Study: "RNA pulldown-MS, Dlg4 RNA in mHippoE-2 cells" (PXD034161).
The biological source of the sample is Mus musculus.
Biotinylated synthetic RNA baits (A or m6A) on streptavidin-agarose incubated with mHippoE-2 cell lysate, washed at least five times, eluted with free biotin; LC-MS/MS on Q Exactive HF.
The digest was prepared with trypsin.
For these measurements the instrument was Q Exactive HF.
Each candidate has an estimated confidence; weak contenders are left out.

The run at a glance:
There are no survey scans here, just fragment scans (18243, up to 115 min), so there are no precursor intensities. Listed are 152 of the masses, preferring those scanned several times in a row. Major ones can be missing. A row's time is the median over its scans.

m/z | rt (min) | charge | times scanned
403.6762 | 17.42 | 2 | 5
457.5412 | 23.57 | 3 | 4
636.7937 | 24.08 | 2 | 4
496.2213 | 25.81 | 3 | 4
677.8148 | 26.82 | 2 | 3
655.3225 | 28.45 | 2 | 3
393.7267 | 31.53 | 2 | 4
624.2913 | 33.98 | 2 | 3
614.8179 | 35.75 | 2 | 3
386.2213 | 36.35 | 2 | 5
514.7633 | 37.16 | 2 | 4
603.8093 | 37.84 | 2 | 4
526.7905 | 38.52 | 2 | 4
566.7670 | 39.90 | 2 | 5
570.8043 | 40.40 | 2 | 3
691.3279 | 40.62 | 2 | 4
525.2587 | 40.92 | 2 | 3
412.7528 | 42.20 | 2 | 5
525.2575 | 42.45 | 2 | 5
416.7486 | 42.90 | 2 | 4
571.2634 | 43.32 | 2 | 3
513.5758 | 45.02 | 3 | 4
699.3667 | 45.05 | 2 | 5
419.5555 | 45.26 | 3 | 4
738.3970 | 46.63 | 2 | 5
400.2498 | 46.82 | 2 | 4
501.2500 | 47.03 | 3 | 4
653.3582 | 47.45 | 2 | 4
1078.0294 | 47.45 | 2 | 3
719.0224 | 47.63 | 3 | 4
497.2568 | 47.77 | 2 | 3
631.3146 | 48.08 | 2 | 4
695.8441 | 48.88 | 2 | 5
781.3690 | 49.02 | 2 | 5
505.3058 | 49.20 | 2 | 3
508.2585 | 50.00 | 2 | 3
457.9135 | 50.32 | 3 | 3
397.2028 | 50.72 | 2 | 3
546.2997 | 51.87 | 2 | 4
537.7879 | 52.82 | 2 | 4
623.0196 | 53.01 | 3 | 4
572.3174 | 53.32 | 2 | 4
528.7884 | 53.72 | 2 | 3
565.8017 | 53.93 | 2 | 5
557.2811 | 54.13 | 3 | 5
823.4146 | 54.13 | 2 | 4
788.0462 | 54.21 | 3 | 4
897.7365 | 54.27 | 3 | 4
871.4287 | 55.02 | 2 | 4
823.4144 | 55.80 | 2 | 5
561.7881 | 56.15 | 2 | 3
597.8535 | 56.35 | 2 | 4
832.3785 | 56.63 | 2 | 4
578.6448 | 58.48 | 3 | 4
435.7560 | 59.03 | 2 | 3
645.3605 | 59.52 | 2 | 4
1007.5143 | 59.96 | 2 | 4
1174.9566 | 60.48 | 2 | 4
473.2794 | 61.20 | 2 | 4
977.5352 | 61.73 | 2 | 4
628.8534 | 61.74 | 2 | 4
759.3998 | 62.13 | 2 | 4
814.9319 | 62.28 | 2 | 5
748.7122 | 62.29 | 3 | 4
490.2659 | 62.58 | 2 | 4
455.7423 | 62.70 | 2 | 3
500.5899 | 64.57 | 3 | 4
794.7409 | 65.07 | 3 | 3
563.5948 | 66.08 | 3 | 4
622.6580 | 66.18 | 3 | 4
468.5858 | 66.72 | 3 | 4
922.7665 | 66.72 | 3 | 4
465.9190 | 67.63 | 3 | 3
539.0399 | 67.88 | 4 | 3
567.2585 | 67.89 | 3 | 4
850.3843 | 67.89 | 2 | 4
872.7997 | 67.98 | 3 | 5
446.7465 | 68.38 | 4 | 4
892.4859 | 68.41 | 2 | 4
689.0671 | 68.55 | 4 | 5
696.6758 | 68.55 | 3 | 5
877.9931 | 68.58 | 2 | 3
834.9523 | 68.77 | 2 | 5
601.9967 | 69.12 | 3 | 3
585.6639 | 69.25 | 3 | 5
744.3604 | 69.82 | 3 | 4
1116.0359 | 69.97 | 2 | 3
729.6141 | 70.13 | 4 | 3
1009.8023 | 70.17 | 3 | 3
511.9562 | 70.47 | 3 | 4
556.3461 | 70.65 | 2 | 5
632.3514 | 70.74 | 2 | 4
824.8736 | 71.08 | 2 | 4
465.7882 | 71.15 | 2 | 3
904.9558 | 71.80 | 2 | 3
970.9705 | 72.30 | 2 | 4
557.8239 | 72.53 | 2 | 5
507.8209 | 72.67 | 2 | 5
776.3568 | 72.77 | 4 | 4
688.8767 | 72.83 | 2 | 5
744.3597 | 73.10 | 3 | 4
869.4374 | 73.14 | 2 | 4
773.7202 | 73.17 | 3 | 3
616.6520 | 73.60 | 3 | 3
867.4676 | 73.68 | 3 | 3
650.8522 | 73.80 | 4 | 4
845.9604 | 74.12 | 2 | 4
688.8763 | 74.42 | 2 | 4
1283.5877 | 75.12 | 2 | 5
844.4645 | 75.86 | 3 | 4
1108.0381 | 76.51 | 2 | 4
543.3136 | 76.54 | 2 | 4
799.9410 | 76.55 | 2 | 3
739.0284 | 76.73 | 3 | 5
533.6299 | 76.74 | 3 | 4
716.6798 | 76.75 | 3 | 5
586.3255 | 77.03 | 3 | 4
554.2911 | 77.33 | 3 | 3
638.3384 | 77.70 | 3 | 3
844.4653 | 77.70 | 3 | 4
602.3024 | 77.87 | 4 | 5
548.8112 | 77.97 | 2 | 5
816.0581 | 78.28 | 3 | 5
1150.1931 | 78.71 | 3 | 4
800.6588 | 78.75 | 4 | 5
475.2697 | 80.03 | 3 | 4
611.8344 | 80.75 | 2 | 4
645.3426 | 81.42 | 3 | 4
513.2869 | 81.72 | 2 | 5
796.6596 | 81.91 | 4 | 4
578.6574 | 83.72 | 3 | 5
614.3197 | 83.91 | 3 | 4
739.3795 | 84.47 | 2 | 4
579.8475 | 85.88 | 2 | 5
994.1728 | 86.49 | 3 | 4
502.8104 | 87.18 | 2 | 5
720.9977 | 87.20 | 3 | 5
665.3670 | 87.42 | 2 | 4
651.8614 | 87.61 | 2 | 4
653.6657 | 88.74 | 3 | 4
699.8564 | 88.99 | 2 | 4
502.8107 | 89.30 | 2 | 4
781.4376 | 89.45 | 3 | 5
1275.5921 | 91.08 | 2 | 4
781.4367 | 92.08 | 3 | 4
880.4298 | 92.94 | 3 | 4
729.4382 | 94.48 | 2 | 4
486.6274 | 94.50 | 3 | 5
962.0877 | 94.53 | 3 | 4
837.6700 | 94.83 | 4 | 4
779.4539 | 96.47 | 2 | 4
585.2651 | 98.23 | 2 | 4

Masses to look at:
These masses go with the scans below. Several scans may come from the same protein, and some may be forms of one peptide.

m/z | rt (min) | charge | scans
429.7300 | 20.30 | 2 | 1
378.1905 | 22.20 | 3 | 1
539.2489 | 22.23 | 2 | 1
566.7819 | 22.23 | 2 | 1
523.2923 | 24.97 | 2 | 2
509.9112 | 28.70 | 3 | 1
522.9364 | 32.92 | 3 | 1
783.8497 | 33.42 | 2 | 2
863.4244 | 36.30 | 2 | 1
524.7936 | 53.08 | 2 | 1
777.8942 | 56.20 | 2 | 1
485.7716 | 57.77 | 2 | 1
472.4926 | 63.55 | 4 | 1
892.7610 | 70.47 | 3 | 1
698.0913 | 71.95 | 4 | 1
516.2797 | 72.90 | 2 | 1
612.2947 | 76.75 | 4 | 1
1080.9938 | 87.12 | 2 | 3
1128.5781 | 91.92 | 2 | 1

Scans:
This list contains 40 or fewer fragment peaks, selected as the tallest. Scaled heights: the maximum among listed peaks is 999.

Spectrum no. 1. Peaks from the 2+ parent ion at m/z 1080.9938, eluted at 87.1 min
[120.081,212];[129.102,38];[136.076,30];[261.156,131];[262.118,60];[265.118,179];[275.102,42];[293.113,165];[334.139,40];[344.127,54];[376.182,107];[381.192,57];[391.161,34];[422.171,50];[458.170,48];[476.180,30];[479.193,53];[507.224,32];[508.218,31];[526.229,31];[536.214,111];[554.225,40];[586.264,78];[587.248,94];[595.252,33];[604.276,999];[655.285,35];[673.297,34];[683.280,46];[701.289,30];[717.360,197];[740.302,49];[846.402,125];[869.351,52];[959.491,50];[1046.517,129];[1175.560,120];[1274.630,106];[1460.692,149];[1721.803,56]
Peptide: EYFGGFGEVESIELPMDNK (firm)
Fragment ions:
immonium F	120.081
y1-H2O	129.102
immonium Y	136.076
y2	261.156
internal-FGG	262.118
a2	265.118
b2-H2O	275.102
b2	293.113
internal-FGE	334.139
internal-PMD	344.127
y3	376.182
internal-GFGE	391.161
b3-H2O	422.171
internal-PMDN	458.170
b4-H2O	479.193
y4	507.224
a5	526.229
b5-H2O	536.214
b5	554.225
y5-H2O	586.264
y5-NH3	587.248
y5	604.276
a6	673.297
b6-H2O	683.280
b6	701.289
y6	717.360
b7-H2O	740.302
y7	846.402
b8-H2O	869.351
y8	959.491
y9	1046.517
y10	1175.560
y11	1274.630
y13	1460.692
y16	1721.803

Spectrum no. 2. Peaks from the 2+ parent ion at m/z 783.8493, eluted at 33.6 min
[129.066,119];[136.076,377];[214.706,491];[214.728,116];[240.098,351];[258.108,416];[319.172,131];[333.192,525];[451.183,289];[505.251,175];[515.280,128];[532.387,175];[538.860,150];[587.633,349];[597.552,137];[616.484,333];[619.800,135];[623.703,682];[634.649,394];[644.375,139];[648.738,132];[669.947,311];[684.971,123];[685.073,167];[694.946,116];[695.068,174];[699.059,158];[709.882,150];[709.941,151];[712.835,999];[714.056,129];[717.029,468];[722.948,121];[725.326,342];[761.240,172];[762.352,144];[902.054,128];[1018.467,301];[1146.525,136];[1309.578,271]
Peptide: EQYQQQQQ(+0.98)WGSR (tentative); alternatively EQYQQQQ(+0.98)QWGSR (tentative)
Fragment ions under the best match:
immonium Y	136.076
b2-H2O	240.098
b2	258.108
y3	319.172
y4	505.251
y6	762.352
y8	1018.467
y9	1146.525
y10	1309.578

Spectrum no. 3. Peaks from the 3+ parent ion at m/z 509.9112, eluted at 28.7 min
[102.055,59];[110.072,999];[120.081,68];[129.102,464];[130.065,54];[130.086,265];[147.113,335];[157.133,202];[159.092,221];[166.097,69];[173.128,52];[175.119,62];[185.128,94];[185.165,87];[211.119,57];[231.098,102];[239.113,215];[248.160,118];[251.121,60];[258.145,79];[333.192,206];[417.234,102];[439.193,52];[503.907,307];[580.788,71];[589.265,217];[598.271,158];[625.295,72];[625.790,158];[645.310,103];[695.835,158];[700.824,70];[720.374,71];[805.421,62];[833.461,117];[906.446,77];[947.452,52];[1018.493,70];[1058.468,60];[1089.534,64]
Peptide: HTEAAAAQ(+0.98)REEWK (good)
Fragment ions:
immonium E	102.055
immonium H	110.072
y1-H2O	129.102
y1-NH3	130.086
y1	147.113
immonium W	159.092
a2	211.119
internal-TE	231.098
b2	239.113
y2	333.192
b4	439.193
precursor-H2O^3+	503.907
y10^2+	580.788
b11-H2O^2+	589.265
b11^2+	598.271
y11^2+	645.310
y12^2+	695.835
y7	947.452
y8	1018.493
y9	1089.534

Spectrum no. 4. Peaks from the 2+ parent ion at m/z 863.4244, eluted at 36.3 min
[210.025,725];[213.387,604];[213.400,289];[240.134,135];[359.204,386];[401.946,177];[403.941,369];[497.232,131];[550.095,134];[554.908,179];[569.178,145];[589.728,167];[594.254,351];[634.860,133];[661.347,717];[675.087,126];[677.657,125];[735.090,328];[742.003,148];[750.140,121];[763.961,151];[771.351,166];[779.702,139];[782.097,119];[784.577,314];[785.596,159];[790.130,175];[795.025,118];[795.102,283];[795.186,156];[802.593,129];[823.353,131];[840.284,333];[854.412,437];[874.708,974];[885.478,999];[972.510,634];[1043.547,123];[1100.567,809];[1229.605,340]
Peptide: (-17.03)-QKEGAEGASPSLSAAPSR (good)
Fragment ions:
b2	240.134
y3	359.204
b5	497.232
b9-H2O	823.353
precursor-H2O^2+	854.412
y9	885.478
y10	972.510
y11	1043.547
y12	1100.567
y13	1229.605

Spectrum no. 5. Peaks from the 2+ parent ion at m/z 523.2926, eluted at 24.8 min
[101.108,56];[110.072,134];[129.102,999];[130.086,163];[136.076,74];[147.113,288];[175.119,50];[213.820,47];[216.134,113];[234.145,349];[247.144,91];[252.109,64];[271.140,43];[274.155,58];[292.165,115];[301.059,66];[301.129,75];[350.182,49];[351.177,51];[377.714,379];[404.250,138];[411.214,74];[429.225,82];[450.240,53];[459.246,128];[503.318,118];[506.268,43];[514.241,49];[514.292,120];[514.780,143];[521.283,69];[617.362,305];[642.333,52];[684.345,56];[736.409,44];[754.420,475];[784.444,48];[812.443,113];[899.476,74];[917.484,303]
Peptide: KYHNVGLSK (firm)
Fragment ions:
a1	101.108
immonium H	110.072
y1-H2O	129.102
y1-NH3	130.086
immonium Y	136.076
y1	147.113
y2-H2O	216.134
y2	234.145
internal-HN	252.109
internal-NVG	271.140
b2-H2O	274.155
b2	292.165
internal-YH	301.129
b6^2+	350.182
internal-HNV	351.177
y7^2+	377.714
y4	404.250
b3-H2O	411.214
b3	429.225
b8^2+	450.240
y8^2+	459.246
y5	503.318
internal-YHNV	514.241
precursor-H2O^2+	514.292
precursor-NH3^2+	514.780
y6	617.362
b5	642.333
y7-H2O	736.409
y7	754.420
a7	784.444
b7	812.443
b8	899.476
y8	917.484

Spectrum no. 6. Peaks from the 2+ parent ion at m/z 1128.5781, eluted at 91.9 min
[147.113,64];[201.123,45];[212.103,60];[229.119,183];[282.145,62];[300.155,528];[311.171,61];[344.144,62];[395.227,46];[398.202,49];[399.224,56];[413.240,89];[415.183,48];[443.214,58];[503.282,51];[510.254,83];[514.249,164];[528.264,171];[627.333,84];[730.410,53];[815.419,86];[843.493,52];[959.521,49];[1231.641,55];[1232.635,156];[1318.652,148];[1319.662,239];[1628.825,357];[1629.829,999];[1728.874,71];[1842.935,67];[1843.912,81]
Peptide: EVAIDVPN(+0.98)VSWSDIGGLENIK (fair); alternatively EVAIDVPNVSWSDIGGLENIK at M+1 (speculative)
Fragment ions under the best match:
y1	147.113
a2	201.123
b2	229.119
b3-H2O	282.145
b3	300.155
b4-H2O	395.227
internal-VAID	399.224
b4	413.240
y4	503.282
b5-H2O	510.254
b5	528.264
b6	627.333
y7	730.410
y15^2+	815.419
y8	843.493
y11	1231.641
y12	1318.652
y12 isotope	1319.662
y15	1629.829
y16	1728.874
y17	1843.912

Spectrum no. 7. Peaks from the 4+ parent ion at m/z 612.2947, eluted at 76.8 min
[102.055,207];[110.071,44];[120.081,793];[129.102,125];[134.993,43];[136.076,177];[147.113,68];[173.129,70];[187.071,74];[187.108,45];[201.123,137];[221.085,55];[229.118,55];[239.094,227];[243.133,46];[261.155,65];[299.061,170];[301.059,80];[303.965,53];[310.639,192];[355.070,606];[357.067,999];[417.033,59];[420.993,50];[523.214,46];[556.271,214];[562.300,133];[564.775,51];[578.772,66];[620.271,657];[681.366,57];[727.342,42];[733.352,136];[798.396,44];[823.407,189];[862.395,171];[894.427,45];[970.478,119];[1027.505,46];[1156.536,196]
Peptide: IREYFGGFGEVESIELPM(+15.99)DNK (firm)
Fragment ions:
immonium E	102.055
immonium F	120.081
y1-H2O	129.102
immonium Y	136.076
y1	147.113
internal-SI-CO	173.129
internal-GE	187.071
internal-SI	201.123
internal-EV	229.118
internal-IE	243.133
y2	261.155
y5^2+	310.639
y4	523.214
y5-CH4SO	556.271
b4	562.300
b10^2+	578.772
y5	620.271
b13-H2O^2+	727.342
y6	733.352
y7-CH4SO	798.396
b7	823.407
y7	862.395
b8	970.478
b9	1027.505
b10	1156.536

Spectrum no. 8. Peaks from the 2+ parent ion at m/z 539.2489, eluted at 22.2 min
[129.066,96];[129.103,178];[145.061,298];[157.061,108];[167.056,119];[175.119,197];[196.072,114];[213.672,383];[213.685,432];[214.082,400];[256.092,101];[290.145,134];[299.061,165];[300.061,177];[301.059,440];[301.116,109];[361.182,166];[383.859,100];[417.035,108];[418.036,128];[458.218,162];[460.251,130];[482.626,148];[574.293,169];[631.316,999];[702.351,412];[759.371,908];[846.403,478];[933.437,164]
Peptide: GSSSGAGNVADR (firm)
Fragment ions:
internal-GA	129.066
b2	145.061
y1	175.119
b3-H2O	214.082
y2	290.145
b4-H2O	301.116
y3	361.182
y10-H2O^2+	458.218
y4	460.251
y5	574.293
y6	631.316
y7	702.351
y8	759.371
y9	846.403
y10	933.437

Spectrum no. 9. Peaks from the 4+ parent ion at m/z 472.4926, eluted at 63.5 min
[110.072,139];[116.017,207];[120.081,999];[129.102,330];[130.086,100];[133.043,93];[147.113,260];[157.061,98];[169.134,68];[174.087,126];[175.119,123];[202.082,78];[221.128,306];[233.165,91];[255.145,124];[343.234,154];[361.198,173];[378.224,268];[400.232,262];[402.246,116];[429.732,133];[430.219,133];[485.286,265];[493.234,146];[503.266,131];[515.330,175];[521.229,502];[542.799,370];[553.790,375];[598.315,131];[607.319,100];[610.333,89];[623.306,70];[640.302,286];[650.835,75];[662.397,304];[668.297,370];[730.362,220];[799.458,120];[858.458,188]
Peptide: RGFC(+57.02)FITFKEEEPVK (firm)
Fragment ions:
immonium F	120.081
y1-H2O	129.102
y1-NH3	130.086
immonium C(cam)	133.043
y1	147.113
y3	343.234
b3	361.198
y7^2+	429.732
a4	493.234
y8^2+	503.266
b4	521.229
y9^2+	553.790
y10^2+	610.333
a5	640.302
b5	668.297
y6	730.362
y7	858.458

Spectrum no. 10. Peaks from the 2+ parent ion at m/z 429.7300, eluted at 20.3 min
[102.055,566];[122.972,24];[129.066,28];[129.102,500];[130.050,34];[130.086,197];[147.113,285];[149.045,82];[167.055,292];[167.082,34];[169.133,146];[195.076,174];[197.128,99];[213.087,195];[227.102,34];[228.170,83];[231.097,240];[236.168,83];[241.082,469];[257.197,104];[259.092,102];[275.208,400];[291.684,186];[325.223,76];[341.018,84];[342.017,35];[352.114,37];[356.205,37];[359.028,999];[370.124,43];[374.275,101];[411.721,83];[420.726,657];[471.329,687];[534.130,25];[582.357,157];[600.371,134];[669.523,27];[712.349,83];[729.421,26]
Peptide: EEEPVKK (firm)
Fragment ions:
a1	102.055
y1-H2O	129.102
y1-NH3	130.086
y1	147.113
internal-PV-CO	169.133
internal-PV	197.128
internal-EP	227.102
internal-VK	228.170
a2	231.097
y4^2+	236.168
b2-H2O	241.082
y2-H2O	257.197
b2	259.092
y2	275.208
y5-H2O^2+	291.684
internal-PVK	325.223
y6-H2O^2+	356.205
b3-H2O	370.124
y3	374.275
precursor-H2O^2+	420.726
y4	471.329
y5-H2O	582.357
y5	600.371
b6	712.349

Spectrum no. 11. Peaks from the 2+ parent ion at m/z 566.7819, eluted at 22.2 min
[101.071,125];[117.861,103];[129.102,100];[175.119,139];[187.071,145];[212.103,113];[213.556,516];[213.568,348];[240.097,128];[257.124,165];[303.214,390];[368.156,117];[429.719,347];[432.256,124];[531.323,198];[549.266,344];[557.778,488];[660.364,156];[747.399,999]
Peptide: EGAQSEVEKR (firm)
Fragment ions:
immonium Q	101.071
y1	175.119
b2	187.071
b3-H2O	240.097
internal-GAQ	257.124
y2	303.214
b4-H2O	368.156
y7-NH3^2+	429.719
y3	432.256
y4	531.323
precursor-H2O^2+	557.778
y5	660.364
y6	747.399

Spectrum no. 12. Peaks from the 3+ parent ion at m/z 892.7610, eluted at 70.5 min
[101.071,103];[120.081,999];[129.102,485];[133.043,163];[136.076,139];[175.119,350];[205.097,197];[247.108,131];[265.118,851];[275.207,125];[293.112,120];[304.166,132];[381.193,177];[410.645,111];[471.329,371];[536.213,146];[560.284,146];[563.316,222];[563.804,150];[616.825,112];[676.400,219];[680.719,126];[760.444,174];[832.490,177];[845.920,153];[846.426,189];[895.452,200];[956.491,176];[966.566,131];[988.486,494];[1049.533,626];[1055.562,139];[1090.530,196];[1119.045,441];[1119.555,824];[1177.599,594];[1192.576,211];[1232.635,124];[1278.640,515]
Against scan 1, this peptide measures about 515.29 Da heavier. Shared peaks include that scan's b2. Moved by the same mass: that scan's y5 to 1119.555 (y9 here), y6 to 1232.635 (y10 here).
Peptide: EYFGGFGEVESIELPM(+15.99)DNKTNKR (good)
Fragment ions:
immonium F	120.081
immonium Y	136.076
y1	175.119
internal-FG	205.097
a2	265.118
b2	293.112
b5-H2O	536.213
y9^2+	560.284
y10^2+	616.825
y6	760.444
y14^2+	845.920
y14^2+ isotope	846.426
y15^2+	895.452
y17-CH4SO^2+	956.491
y17^2+	988.486
y19^2+	1090.530
y20^2+	1119.045
y9	1119.555
y21^2+	1192.576
y10	1232.635

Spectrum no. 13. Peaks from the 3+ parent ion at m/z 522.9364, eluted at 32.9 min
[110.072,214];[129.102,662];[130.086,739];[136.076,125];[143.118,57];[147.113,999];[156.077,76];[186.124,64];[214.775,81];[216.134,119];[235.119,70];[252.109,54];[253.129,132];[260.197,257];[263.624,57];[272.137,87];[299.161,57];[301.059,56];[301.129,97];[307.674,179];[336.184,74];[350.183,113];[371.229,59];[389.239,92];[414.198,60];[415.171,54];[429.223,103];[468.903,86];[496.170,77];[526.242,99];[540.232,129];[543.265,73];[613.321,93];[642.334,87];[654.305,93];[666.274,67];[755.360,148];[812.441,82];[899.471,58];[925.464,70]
Against scan 5, the neutral mass is about 521.22 Da heavier. Shared peaks include that scan's b3, b5, b6^2+, b7, b8 and y1. Shifted by that mass: that scan's y2 to 755.360 (y6 here), y4 to 925.464 (y8 here).
Peptide: KYHNVGLSKC(+47.98)EIK (good)
Fragment ions:
immonium H	110.072
y1-H2O	129.102
y1-NH3	130.086
immonium Y	136.076
y1	147.113
internal-SK	216.134
internal-HN	252.109
y2	260.197
b4-NH3^2+	263.624
b4^2+	272.137
internal-YH	301.129
b6^2+	350.183
y3-H2O	371.229
y3	389.239
internal-YHN	415.171
b3	429.223
internal-SKC(+47.98)E	496.170
b4-NH3	526.242
y4	540.232
b4	543.265
b5	642.334
b11^2+	654.305
y6	755.360
b7	812.441
b8	899.471
y8	925.464

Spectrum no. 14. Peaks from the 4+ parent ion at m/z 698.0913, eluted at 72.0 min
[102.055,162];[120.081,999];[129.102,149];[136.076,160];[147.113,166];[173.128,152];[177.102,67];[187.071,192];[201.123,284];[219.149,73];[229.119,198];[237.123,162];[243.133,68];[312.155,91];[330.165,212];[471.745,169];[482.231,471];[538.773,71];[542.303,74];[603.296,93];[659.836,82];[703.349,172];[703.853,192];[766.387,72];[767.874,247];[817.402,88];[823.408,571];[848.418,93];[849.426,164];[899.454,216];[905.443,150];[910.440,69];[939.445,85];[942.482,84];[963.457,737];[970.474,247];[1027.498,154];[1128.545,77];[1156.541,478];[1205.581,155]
Against scan 7, this peptide measures about 343.19 Da heavier. The peaks in common include scan 7's b7, b8, b9, b10 and y1. Shifted by that mass, divided by the ion's charge: that scan's y5 to 963.457 (y8 here), y5^2+ to 482.231 (y8^2+ here), y7 to 1205.581 (y10 here).
Peptide: IREYFGGFGEVESIELPM(+15.99)DNKTNK (firm)
Fragment ions:
immonium E	102.055
immonium F	120.081
y1-H2O	129.102
immonium Y	136.076
y1	147.113
internal-SI-CO	173.128
internal-GE	187.071
internal-SI	201.123
internal-EV	229.119
internal-IE	243.133
internal-ESI-H2O	312.155
internal-ESI	330.165
y8^2+	482.231
y9^2+	538.773
y10^2+	603.296
y11^2+	659.836
y12^2+	703.349
y12^2+ isotope	703.853
b6	766.387
y13^2+	767.874
y14^2+	817.402
b7	823.408
y8-CH4SO	899.454
b16-NH3^2+	905.443
y16^2+	910.440
a8	942.482
y8	963.457
b8	970.474
b9	1027.498
a10	1128.545
b10	1156.541
y10	1205.581

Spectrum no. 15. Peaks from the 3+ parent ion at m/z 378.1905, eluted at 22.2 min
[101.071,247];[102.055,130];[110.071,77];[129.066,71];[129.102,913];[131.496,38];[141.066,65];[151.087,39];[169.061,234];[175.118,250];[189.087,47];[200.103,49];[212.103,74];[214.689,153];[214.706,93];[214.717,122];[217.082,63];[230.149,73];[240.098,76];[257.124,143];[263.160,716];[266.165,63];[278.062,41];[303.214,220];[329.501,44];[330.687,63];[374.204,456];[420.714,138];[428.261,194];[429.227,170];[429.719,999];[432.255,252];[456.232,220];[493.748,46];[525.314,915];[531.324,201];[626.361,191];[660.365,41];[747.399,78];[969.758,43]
Same neutral mass as scan 11, at another charge and at about the same time. Recurring here: scan 11's y1, y2, y3, y4, y5 and y6.
Peptide: EGAQSEVEKR (firm)
Fragment ions:
immonium Q	101.071
a1	102.055
internal-GA	129.066
b2-H2O	169.061
y1	175.118
internal-SE-CO	189.087
internal-AQ	200.103
internal-SE	217.082
b3-H2O	240.098
internal-GAQ	257.124
y4^2+	266.165
y2	303.214
y5^2+	330.687
y6^2+	374.204
y7-H2O^2+	429.227
y7-NH3^2+	429.719
y3	432.255
y9-NH3^2+	493.748
y4	531.324
y5	660.365
y6	747.399

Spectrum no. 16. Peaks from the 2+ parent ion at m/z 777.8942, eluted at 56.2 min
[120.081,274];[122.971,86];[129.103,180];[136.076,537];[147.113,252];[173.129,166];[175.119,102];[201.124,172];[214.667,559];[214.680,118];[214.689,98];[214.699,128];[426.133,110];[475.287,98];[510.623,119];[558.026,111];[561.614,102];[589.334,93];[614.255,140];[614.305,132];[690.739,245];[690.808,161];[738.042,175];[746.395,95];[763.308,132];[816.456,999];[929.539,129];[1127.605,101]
Peptide: VTYDM(+15.99)IGGLNSQLK (good)
Fragment ions:
y1-H2O	129.103
immonium Y	136.076
y1	147.113
a2	173.129
b2	201.124
internal-YDM(+15.99)	426.133
y4	475.287
y5	589.334
y8	816.456
y9	929.539
y11-CH4SO	1127.605

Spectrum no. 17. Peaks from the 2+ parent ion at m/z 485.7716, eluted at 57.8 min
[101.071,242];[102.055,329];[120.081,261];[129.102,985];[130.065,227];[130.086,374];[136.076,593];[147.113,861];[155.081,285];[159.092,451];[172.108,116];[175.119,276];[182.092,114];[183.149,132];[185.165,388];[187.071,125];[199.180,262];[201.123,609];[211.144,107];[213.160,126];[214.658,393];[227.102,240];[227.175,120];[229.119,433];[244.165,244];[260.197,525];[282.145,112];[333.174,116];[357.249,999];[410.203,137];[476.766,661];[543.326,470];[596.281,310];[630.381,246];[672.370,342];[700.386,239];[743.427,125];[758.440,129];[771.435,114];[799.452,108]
Peptide: QAVEWPLK (firm)
Fragment ions:
a1	101.071
immonium E	102.055
y1-H2O	129.102
y1-NH3	130.086
y1	147.113
immonium W	159.092
a2	172.108
b2-H2O	182.092
internal-PL-CO	183.149
internal-VE-CO	201.123
internal-PL	211.144
internal-VE	229.119
y2	260.197
b3-NH3	282.145
y3	357.249
b4-H2O	410.203
precursor-H2O^2+	476.766
y4	543.326
b5-H2O	596.281
y5	672.370
y6	771.435

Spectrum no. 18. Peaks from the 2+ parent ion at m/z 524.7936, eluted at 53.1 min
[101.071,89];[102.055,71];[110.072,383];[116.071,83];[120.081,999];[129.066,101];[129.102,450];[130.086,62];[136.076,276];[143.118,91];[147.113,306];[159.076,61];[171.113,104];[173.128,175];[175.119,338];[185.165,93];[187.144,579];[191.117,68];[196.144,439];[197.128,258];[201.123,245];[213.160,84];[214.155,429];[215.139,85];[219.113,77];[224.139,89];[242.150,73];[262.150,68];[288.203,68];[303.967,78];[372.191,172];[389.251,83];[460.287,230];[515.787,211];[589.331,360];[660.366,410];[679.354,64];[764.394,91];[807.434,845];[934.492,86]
Peptide: QIFAEATLR (firm)
Fragment ions:
a1	101.071
immonium E	102.055
immonium F	120.081
y1	175.119
internal-TL-CO	187.144
internal-FA-CO	191.117
internal-TL-H2O	197.128
a2	214.155
internal-TL	215.139
internal-FA	219.113
b2-H2O	224.139
b2	242.150
y2	288.203
b3-NH3	372.191
y3	389.251
y4	460.287
precursor-H2O^2+	515.787
y5	589.331
y6	660.366
y7	807.434

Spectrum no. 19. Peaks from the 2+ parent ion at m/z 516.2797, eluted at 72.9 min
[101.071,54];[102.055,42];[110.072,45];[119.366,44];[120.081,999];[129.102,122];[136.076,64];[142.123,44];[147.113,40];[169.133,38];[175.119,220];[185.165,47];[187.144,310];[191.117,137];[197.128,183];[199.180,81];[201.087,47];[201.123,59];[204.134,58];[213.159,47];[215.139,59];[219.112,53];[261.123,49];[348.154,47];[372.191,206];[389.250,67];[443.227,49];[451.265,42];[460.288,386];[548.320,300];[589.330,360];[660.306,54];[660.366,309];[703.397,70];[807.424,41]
Against scan 18, this peptide measures about 17.03 Da lighter. The peaks in common include that scan's y1, y3, y4, y5 and y6.
Peptide: (-17.03)-QIFAEATLR (firm)
Fragment ions:
immonium Q	101.071
immonium E	102.055
immonium F	120.081
y1	175.119
internal-TL-CO	187.144
internal-FA-CO	191.117
a2	197.128
internal-AE	201.087
internal-TL	215.139
internal-FA	219.112
internal-FAE	348.154
b3	372.191
y3	389.250
b4	443.227
y4	460.288
y5	589.330
y6	660.366

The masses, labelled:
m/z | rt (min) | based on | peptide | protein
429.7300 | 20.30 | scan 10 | EEEPVKK | Hnrnpd (or a close relative)
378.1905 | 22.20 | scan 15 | EGAQSEVEKR | Afg2a
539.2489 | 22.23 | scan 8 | GSSSGAGNVADR | Afg2a
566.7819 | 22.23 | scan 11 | EGAQSEVEKR | Afg2a
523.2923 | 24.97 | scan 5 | KYHNVGLSK | Hnrnpd
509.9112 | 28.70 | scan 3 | HTEAAAAQ(+0.98)REEWK | Hnrnpd
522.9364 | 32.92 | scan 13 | KYHNVGLSKC(+47.98)EIK | Hnrnpd
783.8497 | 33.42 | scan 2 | EQYQQQQQ(+0.98)WGSR (site uncertain) | Hnrnpd
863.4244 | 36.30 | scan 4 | (-17.03)-QKEGAEGASPSLSAAPSR | Afg2a
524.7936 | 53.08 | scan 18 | QIFAEATLR | Afg2a
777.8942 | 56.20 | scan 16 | VTYDM(+15.99)IGGLNSQLK | Afg2a
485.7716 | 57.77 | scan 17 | QAVEWPLK | Afg2a
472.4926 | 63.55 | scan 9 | RGFC(+57.02)FITFKEEEPVK | Hnrnpd
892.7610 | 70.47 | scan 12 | EYFGGFGEVESIELPM(+15.99)DNKTNKR | Hnrnpd
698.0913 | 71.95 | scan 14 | IREYFGGFGEVESIELPM(+15.99)DNKTNK | Hnrnpd
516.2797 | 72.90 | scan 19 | (-17.03)-QIFAEATLR | Afg2a
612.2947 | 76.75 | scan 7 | IREYFGGFGEVESIELPM(+15.99)DNK | Hnrnpd
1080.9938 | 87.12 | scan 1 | EYFGGFGEVESIELPMDNK | Hnrnpd
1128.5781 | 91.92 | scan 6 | EVAIDVPN(+0.98)VSWSDIGGLENIK (uncertain) | Afg2a

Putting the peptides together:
- Scans 1, 2, 3, 5, 7, 9, 10, 12, 13 and 14: 10 peptides of Heterogeneous nuclear ribonucleoprotein D0 (Hnrnpd, Q60668). These scans cover residues 86-98, 198-238, 243-255 and 261-272 of its 355 residues. 1 of the peptides could also come from a close relative.
- Scans 4, 6, 8, 11, 15, 16, 17, 18 and 19: 7 peptides of ATPase family gene 2 protein homolog A (Afg2a, Q3UMC0). These scans cover residues 10-27, 350-363, 437-445, 463-472, 616-636, 641-648 and 737-748 of its 893 residues.